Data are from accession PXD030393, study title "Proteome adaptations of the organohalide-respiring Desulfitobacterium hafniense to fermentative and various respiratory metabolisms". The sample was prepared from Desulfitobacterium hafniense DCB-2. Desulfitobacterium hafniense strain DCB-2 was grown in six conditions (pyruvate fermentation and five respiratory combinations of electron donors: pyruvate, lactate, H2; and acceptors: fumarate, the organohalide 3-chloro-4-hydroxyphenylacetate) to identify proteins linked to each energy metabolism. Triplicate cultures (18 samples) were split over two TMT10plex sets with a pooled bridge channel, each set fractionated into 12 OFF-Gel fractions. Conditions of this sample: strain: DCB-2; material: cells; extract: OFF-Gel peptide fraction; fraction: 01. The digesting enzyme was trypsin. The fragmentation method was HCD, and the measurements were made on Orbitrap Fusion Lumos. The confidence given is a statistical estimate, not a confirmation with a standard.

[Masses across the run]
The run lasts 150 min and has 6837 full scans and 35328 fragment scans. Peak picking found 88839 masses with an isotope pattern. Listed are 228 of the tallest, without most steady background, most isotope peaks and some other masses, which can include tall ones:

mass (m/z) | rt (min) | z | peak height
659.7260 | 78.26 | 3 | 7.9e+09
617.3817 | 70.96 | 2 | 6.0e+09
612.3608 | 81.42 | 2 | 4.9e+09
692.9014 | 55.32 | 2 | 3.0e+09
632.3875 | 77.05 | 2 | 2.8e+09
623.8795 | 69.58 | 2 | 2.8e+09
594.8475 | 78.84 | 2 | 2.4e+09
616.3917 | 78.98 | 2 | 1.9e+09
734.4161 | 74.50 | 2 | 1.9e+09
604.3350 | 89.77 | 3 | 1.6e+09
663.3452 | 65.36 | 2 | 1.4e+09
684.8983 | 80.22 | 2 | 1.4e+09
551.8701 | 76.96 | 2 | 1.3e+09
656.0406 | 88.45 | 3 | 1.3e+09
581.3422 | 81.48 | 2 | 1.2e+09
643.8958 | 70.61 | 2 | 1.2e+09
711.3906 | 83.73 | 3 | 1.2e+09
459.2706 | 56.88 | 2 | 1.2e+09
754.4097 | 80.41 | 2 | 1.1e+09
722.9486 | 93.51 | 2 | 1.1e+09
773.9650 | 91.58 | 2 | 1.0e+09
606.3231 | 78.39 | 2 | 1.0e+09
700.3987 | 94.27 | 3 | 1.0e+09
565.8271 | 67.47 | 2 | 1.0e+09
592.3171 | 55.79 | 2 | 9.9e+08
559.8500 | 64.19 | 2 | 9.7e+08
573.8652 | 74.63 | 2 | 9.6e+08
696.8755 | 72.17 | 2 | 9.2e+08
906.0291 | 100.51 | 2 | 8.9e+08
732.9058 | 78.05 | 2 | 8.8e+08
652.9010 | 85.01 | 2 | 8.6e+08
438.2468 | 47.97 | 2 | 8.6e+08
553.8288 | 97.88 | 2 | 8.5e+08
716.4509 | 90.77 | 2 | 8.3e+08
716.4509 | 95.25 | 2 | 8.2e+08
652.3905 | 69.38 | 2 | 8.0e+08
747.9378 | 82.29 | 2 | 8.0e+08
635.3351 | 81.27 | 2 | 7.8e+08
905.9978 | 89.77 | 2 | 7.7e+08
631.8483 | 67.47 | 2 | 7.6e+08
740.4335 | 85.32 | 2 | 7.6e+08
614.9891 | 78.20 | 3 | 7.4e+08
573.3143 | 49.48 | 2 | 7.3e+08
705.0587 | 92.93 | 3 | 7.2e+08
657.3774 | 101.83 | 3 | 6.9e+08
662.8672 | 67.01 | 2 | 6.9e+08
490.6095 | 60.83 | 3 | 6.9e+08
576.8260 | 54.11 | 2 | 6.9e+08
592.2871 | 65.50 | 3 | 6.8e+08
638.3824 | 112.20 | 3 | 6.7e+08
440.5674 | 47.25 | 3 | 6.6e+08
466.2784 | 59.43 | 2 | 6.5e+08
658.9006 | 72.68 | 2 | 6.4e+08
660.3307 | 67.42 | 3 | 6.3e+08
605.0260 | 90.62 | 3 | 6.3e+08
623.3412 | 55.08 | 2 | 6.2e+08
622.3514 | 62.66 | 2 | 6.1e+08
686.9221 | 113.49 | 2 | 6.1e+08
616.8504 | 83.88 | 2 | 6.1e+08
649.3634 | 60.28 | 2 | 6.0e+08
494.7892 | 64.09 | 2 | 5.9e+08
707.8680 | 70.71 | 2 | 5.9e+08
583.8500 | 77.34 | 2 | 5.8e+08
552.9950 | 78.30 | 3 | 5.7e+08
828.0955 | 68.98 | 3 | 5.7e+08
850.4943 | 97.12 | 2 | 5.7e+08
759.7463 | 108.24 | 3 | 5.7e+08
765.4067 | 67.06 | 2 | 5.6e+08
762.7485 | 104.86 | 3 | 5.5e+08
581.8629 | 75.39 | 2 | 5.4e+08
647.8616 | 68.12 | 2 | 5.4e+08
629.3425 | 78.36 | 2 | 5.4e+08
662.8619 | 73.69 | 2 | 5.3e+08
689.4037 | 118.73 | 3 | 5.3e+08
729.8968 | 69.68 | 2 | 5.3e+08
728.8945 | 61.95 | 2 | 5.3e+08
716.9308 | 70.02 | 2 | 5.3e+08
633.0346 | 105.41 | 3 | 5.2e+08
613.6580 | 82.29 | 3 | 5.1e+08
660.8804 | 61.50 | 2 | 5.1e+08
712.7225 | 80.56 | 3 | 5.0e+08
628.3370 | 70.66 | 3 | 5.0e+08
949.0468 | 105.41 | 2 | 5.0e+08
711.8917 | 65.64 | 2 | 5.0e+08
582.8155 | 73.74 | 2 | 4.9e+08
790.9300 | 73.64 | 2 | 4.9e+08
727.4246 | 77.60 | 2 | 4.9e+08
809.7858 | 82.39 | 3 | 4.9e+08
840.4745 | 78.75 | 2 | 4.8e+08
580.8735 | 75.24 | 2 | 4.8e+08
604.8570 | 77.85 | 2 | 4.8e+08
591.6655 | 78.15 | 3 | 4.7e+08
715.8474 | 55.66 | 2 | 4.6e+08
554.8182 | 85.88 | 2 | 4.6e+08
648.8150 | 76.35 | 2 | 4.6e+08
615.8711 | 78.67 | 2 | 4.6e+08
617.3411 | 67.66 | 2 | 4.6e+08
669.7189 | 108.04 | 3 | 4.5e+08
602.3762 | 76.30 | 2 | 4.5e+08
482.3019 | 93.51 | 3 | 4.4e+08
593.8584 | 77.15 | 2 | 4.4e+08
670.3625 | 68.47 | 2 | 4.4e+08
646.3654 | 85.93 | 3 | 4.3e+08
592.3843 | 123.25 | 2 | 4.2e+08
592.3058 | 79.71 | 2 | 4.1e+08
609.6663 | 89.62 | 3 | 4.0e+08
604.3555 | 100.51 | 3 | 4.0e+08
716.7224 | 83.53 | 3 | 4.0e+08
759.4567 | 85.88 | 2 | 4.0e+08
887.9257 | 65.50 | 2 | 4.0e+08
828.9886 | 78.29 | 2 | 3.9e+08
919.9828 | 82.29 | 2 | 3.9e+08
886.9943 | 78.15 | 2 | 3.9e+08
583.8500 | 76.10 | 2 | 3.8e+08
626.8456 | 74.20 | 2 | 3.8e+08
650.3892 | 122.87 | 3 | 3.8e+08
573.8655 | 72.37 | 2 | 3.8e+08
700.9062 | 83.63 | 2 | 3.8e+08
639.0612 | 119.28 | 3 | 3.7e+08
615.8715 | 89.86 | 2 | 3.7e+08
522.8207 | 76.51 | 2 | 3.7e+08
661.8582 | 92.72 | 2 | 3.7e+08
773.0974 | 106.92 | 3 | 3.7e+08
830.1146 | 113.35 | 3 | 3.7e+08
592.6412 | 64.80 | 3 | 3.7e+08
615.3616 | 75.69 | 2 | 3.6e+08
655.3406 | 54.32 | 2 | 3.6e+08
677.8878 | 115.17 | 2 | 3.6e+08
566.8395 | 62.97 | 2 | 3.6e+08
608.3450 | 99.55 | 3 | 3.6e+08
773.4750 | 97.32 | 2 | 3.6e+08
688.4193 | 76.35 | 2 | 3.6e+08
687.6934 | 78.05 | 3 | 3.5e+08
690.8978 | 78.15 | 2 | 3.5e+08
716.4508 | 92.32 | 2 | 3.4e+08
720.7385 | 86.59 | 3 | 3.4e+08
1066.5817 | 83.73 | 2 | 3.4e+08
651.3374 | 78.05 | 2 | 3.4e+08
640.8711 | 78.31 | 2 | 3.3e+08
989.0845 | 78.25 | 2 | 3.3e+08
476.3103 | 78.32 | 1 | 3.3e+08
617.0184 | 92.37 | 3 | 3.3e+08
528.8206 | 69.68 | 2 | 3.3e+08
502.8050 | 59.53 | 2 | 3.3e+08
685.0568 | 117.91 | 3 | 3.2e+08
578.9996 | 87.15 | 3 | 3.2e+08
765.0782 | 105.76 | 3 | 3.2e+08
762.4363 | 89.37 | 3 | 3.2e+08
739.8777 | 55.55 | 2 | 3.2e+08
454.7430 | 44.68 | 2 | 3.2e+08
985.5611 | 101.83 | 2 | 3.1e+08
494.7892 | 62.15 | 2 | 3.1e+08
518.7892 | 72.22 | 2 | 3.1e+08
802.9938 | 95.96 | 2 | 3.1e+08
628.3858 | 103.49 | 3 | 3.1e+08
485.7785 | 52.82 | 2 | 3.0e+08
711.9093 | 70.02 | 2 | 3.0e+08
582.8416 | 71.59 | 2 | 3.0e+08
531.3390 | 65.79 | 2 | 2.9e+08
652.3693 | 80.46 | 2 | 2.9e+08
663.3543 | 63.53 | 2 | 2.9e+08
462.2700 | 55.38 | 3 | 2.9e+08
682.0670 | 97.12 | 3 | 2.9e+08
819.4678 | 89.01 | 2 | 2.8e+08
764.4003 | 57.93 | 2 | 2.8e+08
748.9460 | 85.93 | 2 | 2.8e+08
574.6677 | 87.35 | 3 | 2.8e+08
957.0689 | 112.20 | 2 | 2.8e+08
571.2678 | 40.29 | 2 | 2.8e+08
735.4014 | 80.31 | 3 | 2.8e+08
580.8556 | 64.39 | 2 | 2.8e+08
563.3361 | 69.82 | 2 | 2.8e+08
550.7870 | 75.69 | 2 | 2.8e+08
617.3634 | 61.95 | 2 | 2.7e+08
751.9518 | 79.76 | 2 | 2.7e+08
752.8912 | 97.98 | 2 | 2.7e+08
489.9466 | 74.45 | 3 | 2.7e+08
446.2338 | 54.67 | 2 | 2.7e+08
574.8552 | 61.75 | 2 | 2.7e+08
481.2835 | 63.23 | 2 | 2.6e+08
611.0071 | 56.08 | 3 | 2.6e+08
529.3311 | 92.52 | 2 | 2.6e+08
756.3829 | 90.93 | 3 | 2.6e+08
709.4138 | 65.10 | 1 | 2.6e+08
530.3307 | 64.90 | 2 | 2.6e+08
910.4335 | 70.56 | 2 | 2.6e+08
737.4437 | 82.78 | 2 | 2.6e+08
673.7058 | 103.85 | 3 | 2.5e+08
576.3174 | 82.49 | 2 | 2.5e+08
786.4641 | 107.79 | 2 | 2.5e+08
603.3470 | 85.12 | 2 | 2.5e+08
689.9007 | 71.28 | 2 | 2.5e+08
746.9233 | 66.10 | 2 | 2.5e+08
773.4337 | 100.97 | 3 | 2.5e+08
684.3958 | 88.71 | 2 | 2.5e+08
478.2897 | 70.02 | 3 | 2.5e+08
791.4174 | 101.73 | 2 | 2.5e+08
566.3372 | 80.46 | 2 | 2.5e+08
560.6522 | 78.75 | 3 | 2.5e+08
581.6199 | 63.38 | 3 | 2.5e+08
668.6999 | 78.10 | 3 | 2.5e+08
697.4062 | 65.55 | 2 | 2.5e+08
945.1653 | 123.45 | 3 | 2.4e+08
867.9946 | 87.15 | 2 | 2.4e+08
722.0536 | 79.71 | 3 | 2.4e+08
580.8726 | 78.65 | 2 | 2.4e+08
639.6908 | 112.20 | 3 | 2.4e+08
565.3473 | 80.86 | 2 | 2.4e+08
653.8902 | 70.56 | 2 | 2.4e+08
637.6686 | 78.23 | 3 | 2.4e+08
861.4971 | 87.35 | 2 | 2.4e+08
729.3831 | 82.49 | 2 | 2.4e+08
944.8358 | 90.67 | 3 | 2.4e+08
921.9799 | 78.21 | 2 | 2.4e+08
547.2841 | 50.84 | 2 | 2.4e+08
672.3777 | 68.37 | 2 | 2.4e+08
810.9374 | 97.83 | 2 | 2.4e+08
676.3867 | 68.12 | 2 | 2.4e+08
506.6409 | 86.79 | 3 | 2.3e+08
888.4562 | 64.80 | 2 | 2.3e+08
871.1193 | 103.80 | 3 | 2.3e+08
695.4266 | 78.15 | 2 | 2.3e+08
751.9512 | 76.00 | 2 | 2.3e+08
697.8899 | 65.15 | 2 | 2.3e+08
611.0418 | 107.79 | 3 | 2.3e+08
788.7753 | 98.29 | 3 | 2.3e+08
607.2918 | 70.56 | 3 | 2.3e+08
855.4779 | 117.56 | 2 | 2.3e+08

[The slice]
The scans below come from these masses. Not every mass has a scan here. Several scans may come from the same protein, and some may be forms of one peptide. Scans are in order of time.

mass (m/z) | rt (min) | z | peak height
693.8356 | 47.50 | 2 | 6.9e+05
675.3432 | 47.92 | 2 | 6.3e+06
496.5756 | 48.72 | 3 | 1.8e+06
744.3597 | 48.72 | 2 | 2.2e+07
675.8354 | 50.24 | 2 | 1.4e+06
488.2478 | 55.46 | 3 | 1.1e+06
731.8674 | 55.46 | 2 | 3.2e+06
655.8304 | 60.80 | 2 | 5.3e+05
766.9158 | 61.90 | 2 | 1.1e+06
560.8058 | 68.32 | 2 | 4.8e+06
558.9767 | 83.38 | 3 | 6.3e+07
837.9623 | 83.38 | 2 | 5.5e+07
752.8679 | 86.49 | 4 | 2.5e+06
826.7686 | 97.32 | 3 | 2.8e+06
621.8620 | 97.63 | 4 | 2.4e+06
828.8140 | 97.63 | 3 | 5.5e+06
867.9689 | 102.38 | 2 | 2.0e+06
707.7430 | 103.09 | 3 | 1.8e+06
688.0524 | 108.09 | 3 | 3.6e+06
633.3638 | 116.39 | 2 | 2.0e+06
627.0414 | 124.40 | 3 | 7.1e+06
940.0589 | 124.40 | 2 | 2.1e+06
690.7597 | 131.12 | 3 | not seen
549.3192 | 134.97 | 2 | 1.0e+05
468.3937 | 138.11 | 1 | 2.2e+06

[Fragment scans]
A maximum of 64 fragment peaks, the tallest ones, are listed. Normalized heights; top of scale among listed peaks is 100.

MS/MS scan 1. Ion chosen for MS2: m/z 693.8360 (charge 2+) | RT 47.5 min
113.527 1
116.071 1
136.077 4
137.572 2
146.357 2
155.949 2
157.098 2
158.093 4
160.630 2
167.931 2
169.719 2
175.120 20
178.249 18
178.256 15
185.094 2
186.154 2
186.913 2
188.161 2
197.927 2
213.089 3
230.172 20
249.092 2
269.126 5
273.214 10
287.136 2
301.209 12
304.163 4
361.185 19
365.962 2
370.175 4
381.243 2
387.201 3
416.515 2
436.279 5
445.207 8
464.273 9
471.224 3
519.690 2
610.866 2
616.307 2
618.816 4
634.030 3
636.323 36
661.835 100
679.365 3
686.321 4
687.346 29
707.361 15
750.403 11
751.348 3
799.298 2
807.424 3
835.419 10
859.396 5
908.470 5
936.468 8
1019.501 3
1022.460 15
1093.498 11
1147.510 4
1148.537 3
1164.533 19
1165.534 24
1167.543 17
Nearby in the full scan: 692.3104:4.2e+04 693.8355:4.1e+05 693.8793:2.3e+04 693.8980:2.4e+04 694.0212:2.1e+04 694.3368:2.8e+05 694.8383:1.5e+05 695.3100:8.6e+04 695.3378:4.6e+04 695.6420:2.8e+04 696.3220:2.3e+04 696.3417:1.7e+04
First choice: [+229.1629]-AYGDAQTM[+15.9949]ER, probability 99%
Protein: Stage 0 sporulation protein A homolog (Dhaf_4841, B8FZ84)
Fragment matches: immonium Y at 136.077; y1-NH3 at 158.093; y1 at 175.120; tag ion at 230.172; a1 at 273.214; y2-NH3 at 287.136; b1 at 301.209; y2 at 304.163; y3-CH4SO at 387.201; a2 at 436.279; b2 at 464.273; y5-CH4SO at 616.307; b4 at 636.323; prec-CH4SO^2 at 661.835; a5 at 679.365; y6-CH4SO at 687.346; b5 at 707.361; y6 at 751.348; a6 at 807.424; b6 at 835.419; y8-CH4SO at 859.396; a7 at 908.470; b7 at 936.468; b8-CH4SO at 1019.501; y9-CH4SO at 1022.460

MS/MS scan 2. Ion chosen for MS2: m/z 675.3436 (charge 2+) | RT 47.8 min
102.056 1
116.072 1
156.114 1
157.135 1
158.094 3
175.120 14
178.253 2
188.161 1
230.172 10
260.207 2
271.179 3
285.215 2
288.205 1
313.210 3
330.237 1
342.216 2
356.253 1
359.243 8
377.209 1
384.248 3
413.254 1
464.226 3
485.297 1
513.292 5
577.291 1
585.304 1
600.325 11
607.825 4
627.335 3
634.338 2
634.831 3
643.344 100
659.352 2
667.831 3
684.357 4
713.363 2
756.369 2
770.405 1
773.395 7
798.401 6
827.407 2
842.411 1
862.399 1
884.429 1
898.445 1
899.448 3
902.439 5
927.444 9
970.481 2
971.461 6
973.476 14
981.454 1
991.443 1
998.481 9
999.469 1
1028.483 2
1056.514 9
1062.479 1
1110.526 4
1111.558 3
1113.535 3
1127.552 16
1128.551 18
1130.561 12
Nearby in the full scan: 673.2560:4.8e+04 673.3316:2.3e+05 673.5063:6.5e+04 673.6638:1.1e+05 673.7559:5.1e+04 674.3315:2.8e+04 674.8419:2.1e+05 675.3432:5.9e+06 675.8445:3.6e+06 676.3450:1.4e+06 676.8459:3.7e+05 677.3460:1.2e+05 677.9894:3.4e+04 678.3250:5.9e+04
First choice: [+229.1629]-M[+15.9949]AENGNEALR, probability 99%
Protein: Stage 0 sporulation protein A homolog (Dhaf_4841, B8FZ84)
Fragment matches: immonium E at 102.056; y1-NH3 at 158.094; y1 at 175.120; tag ion at 230.172; y2-NH3 at 271.179; y2 at 288.205; y3-NH3 at 342.216; y3 at 359.243; b1 at 377.209; b2-CH4SO at 384.248; b3-CH4SO at 513.292; b3 at 577.291; y5-NH3 at 585.304; b4-CH4SO at 627.335; prec-CH4SO^2 at 643.344; y6 at 659.352; b5-CH4SO at 684.357; y7-NH3 at 756.369; y7 at 773.395; b6-CH4SO at 798.401; b6 at 862.399; y8-H2O at 884.429; y8 at 902.439; b7-CH4SO at 927.444; y9 at 973.476; b7 at 991.443; b8-CH4SO at 998.481; b8 at 1062.479

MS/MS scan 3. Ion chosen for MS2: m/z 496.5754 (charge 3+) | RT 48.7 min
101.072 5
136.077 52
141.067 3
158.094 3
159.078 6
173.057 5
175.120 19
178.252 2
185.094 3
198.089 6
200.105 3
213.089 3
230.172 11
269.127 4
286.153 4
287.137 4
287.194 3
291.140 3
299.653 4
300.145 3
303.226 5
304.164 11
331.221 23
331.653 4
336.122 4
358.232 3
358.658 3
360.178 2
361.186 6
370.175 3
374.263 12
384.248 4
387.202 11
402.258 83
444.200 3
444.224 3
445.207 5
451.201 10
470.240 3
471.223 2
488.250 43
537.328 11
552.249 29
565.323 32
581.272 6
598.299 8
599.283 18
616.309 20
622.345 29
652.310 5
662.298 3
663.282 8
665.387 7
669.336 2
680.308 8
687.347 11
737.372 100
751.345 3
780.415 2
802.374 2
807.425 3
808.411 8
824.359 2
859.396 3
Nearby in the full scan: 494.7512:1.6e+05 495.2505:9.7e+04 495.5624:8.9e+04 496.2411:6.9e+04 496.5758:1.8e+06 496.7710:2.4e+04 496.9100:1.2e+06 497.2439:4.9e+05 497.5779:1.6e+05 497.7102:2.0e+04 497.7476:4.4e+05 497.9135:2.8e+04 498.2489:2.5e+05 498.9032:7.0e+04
Against scan 1, the neutral mass is about 101.05 Da heavier. Recurring here: scan 1's y1, y2 and y6. Shifted by that mass: that scan's b1 to 402.258 (b2 here), b2 to 565.323 (b3 here), b4 to 737.372 (b5 here), b5 to 808.411 (b6 here).
First choice: [+229.1629]-TAYGDAQTM[+15.9949]ER, probability 99%
Protein: Stage 0 sporulation protein A homolog (Dhaf_4841, B8FZ84)
Fragment matches: immonium Q at 101.072; immonium Y at 136.077; y1-NH3 at 158.094; int(GD) at 173.057; y1 at 175.120; int(AQ) at 200.105; tag ion at 230.172; y2-H2O at 286.153; y2-NH3 at 287.137; a1 at 303.226; y2 at 304.164; b1 at 331.221; y5-H2O^2 at 331.653; int(YGD) at 336.122; a2 at 374.263; b2-H2O at 384.248; y3-CH4SO at 387.202; b2 at 402.258; y3 at 451.201; y4-CH4SO at 488.250; a3 at 537.328; y4 at 552.249; b3 at 565.323; y5-CH4SO at 616.309; b4 at 622.345; y5-H2O at 662.298; y5-NH3 at 663.282; y5 at 680.308; y6-CH4SO at 687.347; b5 at 737.372; y6 at 751.345; a6 at 780.415; y7-CH4SO at 802.374; b6 at 808.411; y8-CH4SO at 859.396

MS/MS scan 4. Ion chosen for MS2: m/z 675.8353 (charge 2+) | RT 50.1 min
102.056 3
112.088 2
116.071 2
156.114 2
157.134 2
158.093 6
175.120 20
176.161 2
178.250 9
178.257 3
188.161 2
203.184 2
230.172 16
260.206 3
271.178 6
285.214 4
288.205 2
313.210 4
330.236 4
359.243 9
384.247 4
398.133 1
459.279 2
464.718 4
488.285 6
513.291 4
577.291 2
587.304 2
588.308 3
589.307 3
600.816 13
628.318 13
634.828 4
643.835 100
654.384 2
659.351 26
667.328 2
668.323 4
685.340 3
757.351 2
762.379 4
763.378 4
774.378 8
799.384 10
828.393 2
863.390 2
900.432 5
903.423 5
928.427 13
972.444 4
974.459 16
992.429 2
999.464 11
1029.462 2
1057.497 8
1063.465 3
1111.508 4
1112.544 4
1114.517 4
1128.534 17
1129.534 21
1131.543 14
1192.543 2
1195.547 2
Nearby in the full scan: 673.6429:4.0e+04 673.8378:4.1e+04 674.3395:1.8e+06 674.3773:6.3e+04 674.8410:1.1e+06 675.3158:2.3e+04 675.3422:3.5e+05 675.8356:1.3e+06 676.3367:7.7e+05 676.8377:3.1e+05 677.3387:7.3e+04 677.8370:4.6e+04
Against scan 2, the neutral mass is about 0.98 Da heavier. Recurring here: that scan's b3, y1, y2, y3 and y6. Shifted by that mass: that scan's b6 to 863.390, b7 to 992.429, b8 to 1063.465, y7 to 774.378, y8 to 903.423.
First choice: [+229.1629]-M[+15.9949]AEN[+0.9840]GNEALR, probability 95%
Protein: Stage 0 sporulation protein A homolog (Dhaf_4841, B8FZ84)
Fragment matches: immonium E at 102.056; immonium R-NH3 at 112.088; y1-NH3 at 158.093; y1 at 175.120; tag ion at 230.172; y2-NH3 at 271.178; y2 at 288.205; y3 at 359.243; b2-CH4SO at 384.247; y4 at 488.285; b3-CH4SO at 513.291; b3 at 577.291; b4-CH4SO at 628.318; prec-CH4SO^2 at 643.835; y6 at 659.351; prec-NH3^2 at 667.328; b5-CH4SO at 685.340; y7-NH3 at 757.351; y7 at 774.378; b6-CH4SO at 799.384; b6 at 863.390; y8 at 903.423; b7-CH4SO at 928.427; y9 at 974.459; b7 at 992.429; b8-CH4SO at 999.464; b8 at 1063.465; b9-CH4SO at 1112.544

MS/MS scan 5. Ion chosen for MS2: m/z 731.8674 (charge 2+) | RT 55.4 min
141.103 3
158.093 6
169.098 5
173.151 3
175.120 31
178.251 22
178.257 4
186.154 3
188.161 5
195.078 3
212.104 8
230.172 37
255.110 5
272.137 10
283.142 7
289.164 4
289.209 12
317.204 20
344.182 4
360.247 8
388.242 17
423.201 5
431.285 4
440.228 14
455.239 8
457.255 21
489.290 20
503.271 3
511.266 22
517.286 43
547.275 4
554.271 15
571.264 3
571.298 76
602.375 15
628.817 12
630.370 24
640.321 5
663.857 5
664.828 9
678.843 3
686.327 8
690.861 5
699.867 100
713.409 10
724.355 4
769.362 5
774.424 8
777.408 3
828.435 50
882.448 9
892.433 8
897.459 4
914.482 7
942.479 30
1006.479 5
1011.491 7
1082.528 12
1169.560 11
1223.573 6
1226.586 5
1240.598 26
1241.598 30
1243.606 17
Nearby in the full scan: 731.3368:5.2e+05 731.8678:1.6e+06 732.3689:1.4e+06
First choice: [+229.1629]-SAELM[+15.9949]DNPANR, probability 99%
Protein: Peptidoglycan glycosyltransferase (Dhaf_3845, B8FS73)
Fragment matches: y1-NH3 at 158.093; y1 at 175.120; tag ion at 230.172; y2-NH3 at 272.137; int(NPA) at 283.142; y2 at 289.164; a1 at 289.209; b1 at 317.204; a2 at 360.247; b2 at 388.242; y4-NH3 at 440.228; y4 at 457.255; a3 at 489.290; b3 at 517.286; y5-NH3 at 554.271; y5 at 571.298; a4 at 602.375; b4 at 630.370; y6 at 686.327; prec-CH4SO^2 at 699.867; b5-CH4SO at 713.409; y7-CH4SO at 769.362; b5 at 777.408; b6-CH4SO at 828.435; y8-CH4SO at 882.448; b6 at 892.433; b7-CH4SO at 942.479; b7 at 1006.479; y9-CH4SO at 1011.491; y10-CH4SO at 1082.528

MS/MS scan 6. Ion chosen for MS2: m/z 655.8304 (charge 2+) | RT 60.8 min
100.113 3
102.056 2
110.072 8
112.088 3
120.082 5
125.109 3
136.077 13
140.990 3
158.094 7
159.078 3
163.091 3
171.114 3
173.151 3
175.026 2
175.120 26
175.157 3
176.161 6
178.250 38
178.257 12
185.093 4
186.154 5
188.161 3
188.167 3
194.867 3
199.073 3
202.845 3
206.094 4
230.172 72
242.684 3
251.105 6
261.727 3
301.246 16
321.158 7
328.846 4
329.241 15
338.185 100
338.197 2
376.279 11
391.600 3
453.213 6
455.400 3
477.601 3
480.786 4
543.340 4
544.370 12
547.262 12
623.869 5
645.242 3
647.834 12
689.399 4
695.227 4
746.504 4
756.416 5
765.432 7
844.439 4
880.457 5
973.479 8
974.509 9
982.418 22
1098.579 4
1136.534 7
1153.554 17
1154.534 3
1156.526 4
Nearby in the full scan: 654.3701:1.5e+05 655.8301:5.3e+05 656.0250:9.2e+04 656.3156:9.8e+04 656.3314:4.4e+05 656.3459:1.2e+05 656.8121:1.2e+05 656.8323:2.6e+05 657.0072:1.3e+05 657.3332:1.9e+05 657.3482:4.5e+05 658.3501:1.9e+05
First choice: [+229.1629]-VPTSEDDYR, probability 90%
Protein: Arginine repressor (argR, B8FQ41)
Fragment matches: immonium E at 102.056; immonium R-NH3 at 112.088; immonium Y at 136.077; y1-NH3 at 158.094; y1 at 175.120; tag ion at 230.172; a1 at 301.246; y2-NH3 at 321.158; b1 at 329.241; y2 at 338.185; y3 at 453.213; int(PTSEDD) at 645.242; b7 at 973.479; y8 at 982.418; b8 at 1136.534

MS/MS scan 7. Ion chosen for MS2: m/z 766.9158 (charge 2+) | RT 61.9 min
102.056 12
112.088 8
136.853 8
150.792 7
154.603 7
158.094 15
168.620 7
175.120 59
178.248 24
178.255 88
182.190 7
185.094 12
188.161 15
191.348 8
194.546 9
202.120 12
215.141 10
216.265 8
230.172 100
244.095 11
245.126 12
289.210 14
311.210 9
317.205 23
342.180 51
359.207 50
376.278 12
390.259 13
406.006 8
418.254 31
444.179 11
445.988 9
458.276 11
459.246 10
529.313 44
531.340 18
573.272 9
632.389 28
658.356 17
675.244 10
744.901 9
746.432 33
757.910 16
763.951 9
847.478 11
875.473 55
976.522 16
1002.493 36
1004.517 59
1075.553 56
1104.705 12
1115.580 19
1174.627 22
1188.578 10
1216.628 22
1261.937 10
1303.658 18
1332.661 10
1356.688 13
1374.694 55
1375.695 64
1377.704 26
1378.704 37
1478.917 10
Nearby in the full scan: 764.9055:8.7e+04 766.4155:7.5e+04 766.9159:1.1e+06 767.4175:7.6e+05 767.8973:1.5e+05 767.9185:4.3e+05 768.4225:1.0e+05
First choice: [+229.1629]-STLTNEEAVPSR, probability 99%
Protein: Peptidoglycan glycosyltransferase (Dhaf_3845, B8FS73)
Fragment matches: immonium E at 102.056; immonium R-NH3 at 112.088; y1-NH3 at 158.094; y1 at 175.120; int(PS) at 185.094; int(TL) at 215.141; tag ion at 230.172; int(NE) at 244.095; y2-NH3 at 245.126; a1 at 289.210; b1 at 317.205; y3-NH3 at 342.180; y3 at 359.207; a2 at 390.259; b2 at 418.254; int(NEEA) at 444.179; y4 at 458.276; y5 at 529.313; b3 at 531.340; b4 at 632.389; y6 at 658.356; b5 at 746.432; prec-H2O^2 at 757.910; a6 at 847.478; b6 at 875.473; a7 at 976.522; y9 at 1002.493; b7 at 1004.517; b8 at 1075.553; y10 at 1115.580; b9 at 1174.627; y11 at 1216.628

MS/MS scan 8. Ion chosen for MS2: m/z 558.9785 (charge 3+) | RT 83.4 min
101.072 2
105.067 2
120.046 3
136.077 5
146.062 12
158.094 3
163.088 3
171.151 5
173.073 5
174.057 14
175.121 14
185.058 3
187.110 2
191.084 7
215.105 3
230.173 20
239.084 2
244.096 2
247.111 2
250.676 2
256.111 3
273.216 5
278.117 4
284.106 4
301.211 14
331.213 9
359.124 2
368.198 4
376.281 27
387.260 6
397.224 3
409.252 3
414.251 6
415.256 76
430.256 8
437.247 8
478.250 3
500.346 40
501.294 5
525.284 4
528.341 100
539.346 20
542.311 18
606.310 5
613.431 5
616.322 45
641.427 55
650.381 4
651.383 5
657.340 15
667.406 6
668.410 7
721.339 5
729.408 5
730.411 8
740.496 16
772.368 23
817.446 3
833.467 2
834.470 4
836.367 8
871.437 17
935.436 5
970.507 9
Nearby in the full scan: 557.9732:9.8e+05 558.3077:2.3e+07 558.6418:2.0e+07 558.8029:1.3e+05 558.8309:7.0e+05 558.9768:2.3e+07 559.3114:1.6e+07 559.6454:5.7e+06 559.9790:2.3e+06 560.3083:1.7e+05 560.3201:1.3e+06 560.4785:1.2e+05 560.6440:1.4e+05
First choice: [+229.1629]-ANILVVDDQM[+15.9949]GVR, probability 99%
Protein: Stage 0 sporulation protein A homolog (Dhaf_4841, B8FZ84)
Fragment matches: immonium Q at 101.072; y1-NH3 at 158.094; y1 at 175.121; int(VD-CO) at 187.110; int(VD) at 215.105; tag ion at 230.173; int(DQ) at 244.096; a1 at 273.216; b1 at 301.211; y3 at 331.213; int(DDQ) at 359.124; a2 at 387.260; y4-CH4SO at 414.251; b2 at 415.256; y4 at 478.250; a3 at 500.346; b3 at 528.341; y5-CH4SO at 542.311; y5 at 606.310; a4 at 613.431; b4 at 641.427; y6-CH4SO at 657.340; y6 at 721.339; b5 at 740.496; y7-CH4SO at 772.368; y7 at 836.367; y8-CH4SO at 871.437; y8 at 935.436; y9-CH4SO at 970.507

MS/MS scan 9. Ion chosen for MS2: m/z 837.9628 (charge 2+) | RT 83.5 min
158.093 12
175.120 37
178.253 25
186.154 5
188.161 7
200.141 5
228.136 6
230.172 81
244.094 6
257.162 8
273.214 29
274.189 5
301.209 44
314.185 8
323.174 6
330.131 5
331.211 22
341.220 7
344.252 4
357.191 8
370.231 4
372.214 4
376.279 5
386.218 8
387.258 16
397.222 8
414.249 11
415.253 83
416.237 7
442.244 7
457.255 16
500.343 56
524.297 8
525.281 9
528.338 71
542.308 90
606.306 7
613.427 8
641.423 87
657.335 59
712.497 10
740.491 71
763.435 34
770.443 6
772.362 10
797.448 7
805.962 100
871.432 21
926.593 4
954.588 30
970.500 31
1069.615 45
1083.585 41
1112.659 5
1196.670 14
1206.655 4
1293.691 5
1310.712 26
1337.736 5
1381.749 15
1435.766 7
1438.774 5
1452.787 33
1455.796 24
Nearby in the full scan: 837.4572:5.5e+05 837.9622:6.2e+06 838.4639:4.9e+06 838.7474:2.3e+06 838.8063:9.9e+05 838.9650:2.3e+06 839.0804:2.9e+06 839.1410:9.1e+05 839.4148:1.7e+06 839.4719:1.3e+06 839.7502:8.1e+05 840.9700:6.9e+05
Same neutral mass as scan 8, at another charge and at about the same time. Shared peaks include scan 8's b1, b2, b3, b4, b5, y1, y3 and y5.
First choice: [+229.1629]-ANILVVDDQM[+15.9949]GVR, probability 99%
Protein: Stage 0 sporulation protein A homolog (Dhaf_4841, B8FZ84)
Fragment matches: y1-NH3 at 158.093; y1 at 175.120; int(NI-CO) at 200.141; int(NI) at 228.136; tag ion at 230.172; int(DQ) at 244.094; y2-NH3 at 257.162; a1 at 273.214; y2 at 274.189; b1 at 301.209; y3-NH3 at 314.185; int(VDD) at 330.131; y3 at 331.211; int(NIL) at 341.220; a2 at 387.258; y4-CH4SO at 414.249; b2 at 415.253; a3 at 500.343; b3 at 528.338; y5-CH4SO at 542.308; y5 at 606.306; a4 at 613.427; b4 at 641.423; y6-CH4SO at 657.335; a5 at 712.497; b5 at 740.491; y7-CH4SO at 772.362; prec-CH4SO^2 at 805.962; y8-CH4SO at 871.432; a7 at 926.593; b7 at 954.588; y9-CH4SO at 970.500; b8 at 1069.615; y10-CH4SO at 1083.585; y11-CH4SO at 1196.670; y12-CH4SO at 1310.712; b11-CH4SO at 1337.736

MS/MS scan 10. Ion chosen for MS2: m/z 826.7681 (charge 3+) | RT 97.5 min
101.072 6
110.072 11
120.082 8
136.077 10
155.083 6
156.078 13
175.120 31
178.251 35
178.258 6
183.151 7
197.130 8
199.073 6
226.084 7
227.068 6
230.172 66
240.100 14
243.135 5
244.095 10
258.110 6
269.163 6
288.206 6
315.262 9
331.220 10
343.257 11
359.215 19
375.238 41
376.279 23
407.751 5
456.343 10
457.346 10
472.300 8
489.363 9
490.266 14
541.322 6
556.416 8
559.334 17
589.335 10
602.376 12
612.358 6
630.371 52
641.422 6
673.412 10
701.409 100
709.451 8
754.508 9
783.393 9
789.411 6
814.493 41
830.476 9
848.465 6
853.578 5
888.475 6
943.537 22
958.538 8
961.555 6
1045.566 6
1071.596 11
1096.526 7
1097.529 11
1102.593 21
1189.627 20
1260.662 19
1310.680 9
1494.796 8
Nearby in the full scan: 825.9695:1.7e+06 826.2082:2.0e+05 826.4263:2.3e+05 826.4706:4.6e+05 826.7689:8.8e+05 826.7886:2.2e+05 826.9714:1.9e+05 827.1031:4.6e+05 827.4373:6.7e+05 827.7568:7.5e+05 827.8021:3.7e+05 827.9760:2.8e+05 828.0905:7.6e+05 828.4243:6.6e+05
First choice: not identified

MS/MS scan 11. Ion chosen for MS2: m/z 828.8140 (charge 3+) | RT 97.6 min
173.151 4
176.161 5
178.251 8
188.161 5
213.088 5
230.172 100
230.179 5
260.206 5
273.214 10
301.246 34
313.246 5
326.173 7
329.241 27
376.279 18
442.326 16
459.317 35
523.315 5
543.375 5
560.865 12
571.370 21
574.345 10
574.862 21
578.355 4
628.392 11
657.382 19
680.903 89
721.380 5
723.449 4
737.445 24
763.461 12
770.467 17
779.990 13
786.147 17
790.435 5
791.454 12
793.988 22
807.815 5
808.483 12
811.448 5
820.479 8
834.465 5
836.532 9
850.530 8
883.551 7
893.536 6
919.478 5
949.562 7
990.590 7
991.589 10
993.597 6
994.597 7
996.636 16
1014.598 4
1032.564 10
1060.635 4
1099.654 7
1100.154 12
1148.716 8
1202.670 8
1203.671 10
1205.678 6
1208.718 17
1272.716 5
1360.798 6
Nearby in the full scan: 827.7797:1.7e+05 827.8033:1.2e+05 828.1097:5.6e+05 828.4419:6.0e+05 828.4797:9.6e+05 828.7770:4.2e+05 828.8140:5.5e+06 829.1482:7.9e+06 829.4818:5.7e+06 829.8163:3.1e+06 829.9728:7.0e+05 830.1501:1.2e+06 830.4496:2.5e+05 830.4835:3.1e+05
First choice: [+229.1629]-VLEGYK[+229.1629]PDLIIM[+15.9949]DM[+15.9949]K[+229.1629], probability 99%
Protein: Stage 0 sporulation protein A homolog (Dhaf_4841, B8FZ84)
Fragment matches: tag ion at 230.172; a1 at 301.246; int(PDL) at 326.173; b1 at 329.241; y1 at 376.279; b2 at 442.326; y2-CH4SO at 459.317; y2 at 523.315; a3 at 543.375; b3 at 571.370; y3-CH4SO at 574.345; b6^2 at 574.862; int(GYK[+229.1629]) at 578.355; b4 at 628.392; b8^2 at 680.903; y4-CH4SO at 721.380; b9^2 at 737.445; a5 at 763.461; b5 at 791.454; b10^2 at 793.988; y5-CH4SO at 834.465; b11^2 at 850.530; y7-CH4SO at 1060.635; b6 at 1148.716; y9-CH4SO at 1272.716; b8 at 1360.798

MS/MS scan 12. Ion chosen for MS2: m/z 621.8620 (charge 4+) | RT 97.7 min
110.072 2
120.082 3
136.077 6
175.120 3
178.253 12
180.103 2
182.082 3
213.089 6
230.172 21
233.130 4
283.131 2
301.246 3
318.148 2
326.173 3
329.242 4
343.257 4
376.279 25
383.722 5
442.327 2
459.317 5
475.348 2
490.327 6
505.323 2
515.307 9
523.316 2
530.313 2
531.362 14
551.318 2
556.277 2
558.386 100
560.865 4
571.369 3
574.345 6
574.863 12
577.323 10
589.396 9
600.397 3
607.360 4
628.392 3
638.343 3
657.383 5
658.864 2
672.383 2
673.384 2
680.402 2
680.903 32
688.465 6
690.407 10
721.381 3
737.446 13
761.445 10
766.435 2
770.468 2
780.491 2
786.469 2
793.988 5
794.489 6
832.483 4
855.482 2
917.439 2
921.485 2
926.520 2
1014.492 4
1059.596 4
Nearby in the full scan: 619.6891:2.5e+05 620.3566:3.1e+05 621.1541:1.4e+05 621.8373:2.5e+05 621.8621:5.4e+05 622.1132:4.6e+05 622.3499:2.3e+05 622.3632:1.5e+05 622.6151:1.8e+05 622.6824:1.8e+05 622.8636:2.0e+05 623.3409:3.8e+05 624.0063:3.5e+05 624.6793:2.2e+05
Same neutral mass as scan 11, at another charge and at about the same time. Recurring here: scan 11's b3, b4, b6^2, b8^2, b9^2, b10^2, y1 and y2.
First choice: [+229.1629]-VLEGYK[+229.1629]PDLIIM[+15.9949]DM[+15.9949]K[+229.1629], probability 99%
Protein: Stage 0 sporulation protein A homolog (Dhaf_4841, B8FZ84)
Fragment matches: immonium Y at 136.077; tag ion at 230.172; a1 at 301.246; int(PDL) at 326.173; b1 at 329.242; y1 at 376.279; b2 at 442.327; y2-CH4SO at 459.317; y2 at 523.316; b3 at 571.369; y3-CH4SO at 574.345; b6^2 at 574.863; a4 at 600.397; b4 at 628.392; y3 at 638.343; b8-NH3^2 at 672.383; b8^2 at 680.903; y4-CH4SO at 721.381; b9^2 at 737.446; b10^2 at 793.988; b10^2 iso1 at 794.489

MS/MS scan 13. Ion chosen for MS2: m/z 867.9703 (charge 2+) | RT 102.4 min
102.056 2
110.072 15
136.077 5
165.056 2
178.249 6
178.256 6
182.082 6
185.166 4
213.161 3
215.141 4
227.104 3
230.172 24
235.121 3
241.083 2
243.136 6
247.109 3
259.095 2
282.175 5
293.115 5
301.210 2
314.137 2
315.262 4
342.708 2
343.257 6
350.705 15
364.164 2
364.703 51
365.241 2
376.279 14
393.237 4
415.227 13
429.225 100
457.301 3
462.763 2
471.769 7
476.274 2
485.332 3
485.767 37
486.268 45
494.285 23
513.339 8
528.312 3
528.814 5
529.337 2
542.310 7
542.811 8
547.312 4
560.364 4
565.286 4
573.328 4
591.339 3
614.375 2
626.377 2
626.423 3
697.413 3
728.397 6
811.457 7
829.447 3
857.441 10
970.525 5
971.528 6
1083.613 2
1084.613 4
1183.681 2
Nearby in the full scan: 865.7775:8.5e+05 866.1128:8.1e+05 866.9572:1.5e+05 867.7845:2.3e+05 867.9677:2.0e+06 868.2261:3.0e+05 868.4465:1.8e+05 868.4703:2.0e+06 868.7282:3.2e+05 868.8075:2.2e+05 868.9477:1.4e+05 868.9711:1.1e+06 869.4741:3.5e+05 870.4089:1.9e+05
First choice: [+229.1629]-YTPHELIVLEEY, probability 99%
Protein: Beta-lactamase domain protein (Dhaf_4916, B8G0H4)
Fragment matches: immonium E at 102.056; immonium H at 110.072; immonium Y at 136.077; y1 at 182.082; tag ion at 230.172; y2-H2O at 293.115; int(PHE) at 364.164; a1 at 365.241; b1 at 393.237; b2-H2O at 476.274; b6^2 at 485.767; b6^2 iso1 at 486.268; b2 at 494.285; b7^2 at 542.310; b7^2 iso1 at 542.811; b3-H2O at 573.328; b3 at 591.339; b4 at 728.397; a5 at 829.447; b5 at 857.441; b6 at 970.525; b7 at 1083.613

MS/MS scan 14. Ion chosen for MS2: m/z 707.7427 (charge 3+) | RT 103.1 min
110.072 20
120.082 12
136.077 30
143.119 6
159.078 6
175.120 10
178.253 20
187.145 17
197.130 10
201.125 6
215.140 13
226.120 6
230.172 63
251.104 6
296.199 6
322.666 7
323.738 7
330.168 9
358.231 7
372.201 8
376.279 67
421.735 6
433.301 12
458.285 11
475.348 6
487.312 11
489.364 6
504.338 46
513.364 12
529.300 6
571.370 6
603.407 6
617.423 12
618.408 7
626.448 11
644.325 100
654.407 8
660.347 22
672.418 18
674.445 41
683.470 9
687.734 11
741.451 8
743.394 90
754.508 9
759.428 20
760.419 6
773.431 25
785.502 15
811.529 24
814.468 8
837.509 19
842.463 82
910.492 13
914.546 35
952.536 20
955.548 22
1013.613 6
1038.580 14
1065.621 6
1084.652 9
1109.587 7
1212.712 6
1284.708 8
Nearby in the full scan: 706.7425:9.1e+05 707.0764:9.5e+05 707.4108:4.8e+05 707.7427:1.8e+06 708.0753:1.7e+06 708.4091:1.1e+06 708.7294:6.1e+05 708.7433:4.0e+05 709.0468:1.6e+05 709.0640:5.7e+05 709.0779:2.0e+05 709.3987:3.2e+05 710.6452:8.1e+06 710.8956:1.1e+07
First choice: [+229.1629]-QGNDVVLTLDYGLQK[+229.1629], probability 99%
Protein: Peptidoglycan glycosyltransferase (Dhaf_3845, B8FS73)
Fragment matches: immonium Y at 136.077; int(LT-CO) at 187.145; int(LT-H2O) at 197.130; int(LT) at 215.140; tag ion at 230.172; int(TLD) at 330.168; b1 at 358.231; y1 at 376.279; y2-NH3 at 487.312; y2 at 504.338; b3 at 529.300; y3 at 617.423; b4 at 644.325; y4 at 674.445; b5 at 743.394; a6 at 814.468; y5 at 837.509; b6 at 842.463; y6 at 952.536; b7 at 955.548; b8-H2O at 1038.580; y7 at 1065.621; b10 at 1284.708

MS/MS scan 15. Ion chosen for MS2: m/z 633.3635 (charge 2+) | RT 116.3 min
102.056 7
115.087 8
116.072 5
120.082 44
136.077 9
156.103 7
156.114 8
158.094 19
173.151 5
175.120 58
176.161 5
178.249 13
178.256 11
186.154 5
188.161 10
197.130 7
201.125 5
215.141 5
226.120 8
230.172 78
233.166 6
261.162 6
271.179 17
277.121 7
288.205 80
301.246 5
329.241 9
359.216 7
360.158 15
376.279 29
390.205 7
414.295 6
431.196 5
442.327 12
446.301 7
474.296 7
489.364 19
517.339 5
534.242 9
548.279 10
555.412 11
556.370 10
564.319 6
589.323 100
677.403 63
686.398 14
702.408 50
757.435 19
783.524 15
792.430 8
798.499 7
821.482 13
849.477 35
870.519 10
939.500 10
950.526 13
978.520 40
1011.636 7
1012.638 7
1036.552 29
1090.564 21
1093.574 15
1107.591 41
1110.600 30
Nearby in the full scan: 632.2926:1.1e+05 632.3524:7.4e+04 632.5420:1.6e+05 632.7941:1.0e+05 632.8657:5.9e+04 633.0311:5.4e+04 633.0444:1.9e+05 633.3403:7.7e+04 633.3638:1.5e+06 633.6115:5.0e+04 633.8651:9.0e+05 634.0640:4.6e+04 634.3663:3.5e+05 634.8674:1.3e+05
First choice: [+229.1629]-PFDLFELR, probability 99%
Protein: Stage 0 sporulation protein A homolog (Dhaf_4841, B8FZ84)
Fragment matches: immonium E at 102.056; immonium F at 120.082; y1-NH3 at 158.094; y1 at 175.120; tag ion at 230.172; int(LF-CO) at 233.166; int(LF) at 261.162; y2-NH3 at 271.179; int(FE) at 277.121; y2 at 288.205; int(LFE) at 390.205; a2 at 446.301; b2 at 474.296; y4 at 564.319; b3 at 589.323; y5 at 677.403; b4 at 702.408; y6 at 792.430; a5 at 821.482; b5 at 849.477; y7 at 939.500; a6 at 950.526; b6 at 978.520

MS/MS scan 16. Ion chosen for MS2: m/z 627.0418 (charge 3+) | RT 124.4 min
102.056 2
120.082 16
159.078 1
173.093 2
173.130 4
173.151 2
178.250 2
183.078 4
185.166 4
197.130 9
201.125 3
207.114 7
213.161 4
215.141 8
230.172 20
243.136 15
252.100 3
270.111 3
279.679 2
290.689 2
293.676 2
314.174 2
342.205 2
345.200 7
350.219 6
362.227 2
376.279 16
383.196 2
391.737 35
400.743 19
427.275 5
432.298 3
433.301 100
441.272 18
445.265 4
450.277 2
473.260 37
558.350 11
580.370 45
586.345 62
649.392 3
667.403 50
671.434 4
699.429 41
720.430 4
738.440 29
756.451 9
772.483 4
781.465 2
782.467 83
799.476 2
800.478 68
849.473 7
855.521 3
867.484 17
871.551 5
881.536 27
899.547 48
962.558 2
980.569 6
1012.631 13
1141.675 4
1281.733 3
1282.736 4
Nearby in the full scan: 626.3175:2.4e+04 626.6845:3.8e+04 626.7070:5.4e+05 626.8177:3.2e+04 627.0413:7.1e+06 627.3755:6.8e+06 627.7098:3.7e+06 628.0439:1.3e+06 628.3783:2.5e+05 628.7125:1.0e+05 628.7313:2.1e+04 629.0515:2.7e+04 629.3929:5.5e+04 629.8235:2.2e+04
First choice: [+229.1629]-DQILTVLEASFGK[+229.1629], probability 99%
Protein: Uncharacterized protein (Dhaf_0862, B8FX39)
Fragment matches: immonium E at 102.056; immonium F at 120.082; int(AS) at 159.078; int(TV-CO) at 173.130; int(VL-CO) at 185.166; int(LT-H2O) at 197.130; int(TV) at 201.125; int(VL) at 213.161; int(LT) at 215.141; tag ion at 230.172; int(LE) at 243.136; y3^2 at 290.689; int(LEA) at 314.174; int(VLE) at 342.205; b1 at 345.200; y1 at 376.279; y2 at 433.301; a2 at 445.265; b2 at 473.260; a3 at 558.350; y3 at 580.370; b3 at 586.345; y4-H2O at 649.392; y4 at 667.403; a4 at 671.434; b4 at 699.429; y5-H2O at 720.430; y5 at 738.440; a5 at 772.483; b5-H2O at 782.467; b5 at 800.478; y6-H2O at 849.473; y6 at 867.484; a6 at 871.551; b6-H2O at 881.536; b6 at 899.547; y7-H2O at 962.558; y7 at 980.569; b7 at 1012.631; b8 at 1141.675; b10-H2O at 1281.733; b10-H2O iso1 at 1282.736

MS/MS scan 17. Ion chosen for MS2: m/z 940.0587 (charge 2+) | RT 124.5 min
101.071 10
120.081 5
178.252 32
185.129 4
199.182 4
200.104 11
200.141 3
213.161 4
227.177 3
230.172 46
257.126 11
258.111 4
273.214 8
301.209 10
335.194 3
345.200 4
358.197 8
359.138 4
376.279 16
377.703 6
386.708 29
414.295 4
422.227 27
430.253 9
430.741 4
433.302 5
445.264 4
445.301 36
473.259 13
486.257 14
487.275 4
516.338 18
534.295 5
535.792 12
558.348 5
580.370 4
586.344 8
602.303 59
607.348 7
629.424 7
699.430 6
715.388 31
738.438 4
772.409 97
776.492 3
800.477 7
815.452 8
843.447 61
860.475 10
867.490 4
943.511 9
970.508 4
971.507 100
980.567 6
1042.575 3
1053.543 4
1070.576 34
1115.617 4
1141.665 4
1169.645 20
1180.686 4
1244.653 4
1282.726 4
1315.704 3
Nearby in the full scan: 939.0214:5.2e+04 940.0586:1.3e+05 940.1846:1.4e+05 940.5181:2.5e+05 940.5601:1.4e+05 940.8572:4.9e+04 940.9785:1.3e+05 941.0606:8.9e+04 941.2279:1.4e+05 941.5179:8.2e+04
Same neutral mass as scan 16, at another charge and at about the same time. Shared peaks include that scan's b5, b8, y1, y2, y3, y5, y6 and y7.
First choice: [+229.1629]-DQILTVLEASFGK[+229.1629], probability 90%
Protein: Uncharacterized protein (Dhaf_0862, B8FX39)
Fragment matches: immonium Q at 101.071; immonium F at 120.081; tag ion at 230.172; b1 at 345.200; y1 at 376.279; y2 at 433.302; a2 at 445.264; b2 at 473.259; a3 at 558.348; y3 at 580.370; b3 at 586.344; b4 at 699.430; y5 at 738.438; b5 at 800.477; y6 at 867.490; y7 at 980.567; b8 at 1141.665; y9 at 1180.686; b10-NH3 at 1282.726
Likely co-fragmented peptide: [+229.1629]-AEGDLGAQVVILAEGANNFLAC[+57.0215]K[+229.1629], 3+, precursor 940.18. Ions: b2 at 430.253; b3 at 487.275; b4 at 602.303; y3 at 607.348; b5 at 715.388; b6 at 772.409; b7 at 843.447; b8 at 971.507; b9 at 1070.576; b10 at 1169.645

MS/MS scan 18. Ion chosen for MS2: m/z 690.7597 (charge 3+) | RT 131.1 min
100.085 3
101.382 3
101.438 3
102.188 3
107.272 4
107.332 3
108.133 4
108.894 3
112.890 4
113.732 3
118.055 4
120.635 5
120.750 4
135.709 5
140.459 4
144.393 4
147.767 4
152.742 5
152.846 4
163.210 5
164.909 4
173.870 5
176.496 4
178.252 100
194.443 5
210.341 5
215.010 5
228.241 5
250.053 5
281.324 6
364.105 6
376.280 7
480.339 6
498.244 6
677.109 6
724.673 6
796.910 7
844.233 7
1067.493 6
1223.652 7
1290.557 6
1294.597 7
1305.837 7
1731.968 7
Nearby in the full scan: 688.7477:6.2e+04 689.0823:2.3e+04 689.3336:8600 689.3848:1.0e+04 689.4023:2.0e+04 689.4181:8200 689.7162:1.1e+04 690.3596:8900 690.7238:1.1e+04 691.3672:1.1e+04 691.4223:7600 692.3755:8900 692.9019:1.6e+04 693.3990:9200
First choice: none found

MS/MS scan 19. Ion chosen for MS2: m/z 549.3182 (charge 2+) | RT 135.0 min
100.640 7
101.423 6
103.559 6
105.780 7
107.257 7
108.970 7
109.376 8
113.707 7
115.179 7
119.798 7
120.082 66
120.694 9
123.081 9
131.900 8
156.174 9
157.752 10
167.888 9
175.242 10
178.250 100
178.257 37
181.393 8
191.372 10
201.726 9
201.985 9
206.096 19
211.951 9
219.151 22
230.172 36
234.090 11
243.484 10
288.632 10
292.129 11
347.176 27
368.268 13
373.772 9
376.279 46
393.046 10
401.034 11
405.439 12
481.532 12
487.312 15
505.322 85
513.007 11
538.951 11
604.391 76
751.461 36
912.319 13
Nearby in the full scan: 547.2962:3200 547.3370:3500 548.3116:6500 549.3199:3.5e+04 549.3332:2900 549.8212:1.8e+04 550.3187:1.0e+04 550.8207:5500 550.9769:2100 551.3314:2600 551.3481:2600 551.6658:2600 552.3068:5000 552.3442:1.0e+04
First choice: no reliable match

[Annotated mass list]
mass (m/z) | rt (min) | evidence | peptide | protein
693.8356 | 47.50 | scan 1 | [+229.1629]-AYGDAQTM[+15.9949]ER | Stage 0 sporulation protein A homolog (B8FZ84)
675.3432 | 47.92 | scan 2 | [+229.1629]-M[+15.9949]AENGNEALR | Stage 0 sporulation protein A homolog (B8FZ84)
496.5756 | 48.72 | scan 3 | [+229.1629]-TAYGDAQTM[+15.9949]ER | Stage 0 sporulation protein A homolog (B8FZ84)
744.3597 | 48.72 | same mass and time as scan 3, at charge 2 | [+229.1629]-TAYGDAQTM[+15.9949]ER | Stage 0 sporulation protein A homolog (B8FZ84)
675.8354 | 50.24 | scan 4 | [+229.1629]-M[+15.9949]AEN[+0.9840]GNEALR | Stage 0 sporulation protein A homolog (B8FZ84)
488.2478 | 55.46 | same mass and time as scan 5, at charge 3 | [+229.1629]-SAELM[+15.9949]DNPANR | Peptidoglycan glycosyltransferase (B8FS73)
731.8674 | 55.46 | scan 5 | [+229.1629]-SAELM[+15.9949]DNPANR | Peptidoglycan glycosyltransferase (B8FS73)
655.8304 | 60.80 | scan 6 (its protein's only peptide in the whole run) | [+229.1629]-VPTSEDDYR | argR (rests on one peptide)
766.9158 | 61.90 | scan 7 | [+229.1629]-STLTNEEAVPSR | Peptidoglycan glycosyltransferase (B8FS73)
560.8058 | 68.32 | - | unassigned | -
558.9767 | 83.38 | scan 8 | [+229.1629]-ANILVVDDQM[+15.9949]GVR | Stage 0 sporulation protein A homolog (B8FZ84)
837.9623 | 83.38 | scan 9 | [+229.1629]-ANILVVDDQM[+15.9949]GVR | Stage 0 sporulation protein A homolog (B8FZ84)
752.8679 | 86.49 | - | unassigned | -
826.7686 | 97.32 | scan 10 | unassigned | -
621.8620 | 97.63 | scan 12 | [+229.1629]-VLEGYK[+229.1629]PDLIIM[+15.9949]DM[+15.9949]K[+229.1629] | Stage 0 sporulation protein A homolog (B8FZ84)
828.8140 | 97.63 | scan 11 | [+229.1629]-VLEGYK[+229.1629]PDLIIM[+15.9949]DM[+15.9949]K[+229.1629] | Stage 0 sporulation protein A homolog (B8FZ84)
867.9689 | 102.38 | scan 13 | [+229.1629]-YTPHELIVLEEY | Beta-lactamase domain protein (B8G0H4)
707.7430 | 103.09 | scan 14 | [+229.1629]-QGNDVVLTLDYGLQK[+229.1629] | Peptidoglycan glycosyltransferase (B8FS73)
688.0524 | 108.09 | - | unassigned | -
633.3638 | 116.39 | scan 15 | [+229.1629]-PFDLFELR | Stage 0 sporulation protein A homolog (B8FZ84)
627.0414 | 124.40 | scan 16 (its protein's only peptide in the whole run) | [+229.1629]-DQILTVLEASFGK[+229.1629] | Uncharacterized protein (B8FX39) (rests on one peptide)
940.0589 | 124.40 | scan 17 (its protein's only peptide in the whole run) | [+229.1629]-DQILTVLEASFGK[+229.1629] | Uncharacterized protein (B8FX39) (rests on one peptide)
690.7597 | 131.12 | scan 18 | unassigned | -
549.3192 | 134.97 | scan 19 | unassigned | -
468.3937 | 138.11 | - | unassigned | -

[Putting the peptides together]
- Scans 1, 2, 3, 4, 8, 9, 11, 12 and 15: 6 peptides of Stage 0 sporulation protein A homolog (Dhaf_4841, B8FZ84). These scans cover residues 2-14, 30-54, 80-90 and 103-110 of its 118 residues.
- Scans 5, 7 and 14: 3 peptides of Peptidoglycan glycosyltransferase (Dhaf_3845, B8FS73). These scans cover residues 31-41, 128-142 and 299-310 of its 472 residues.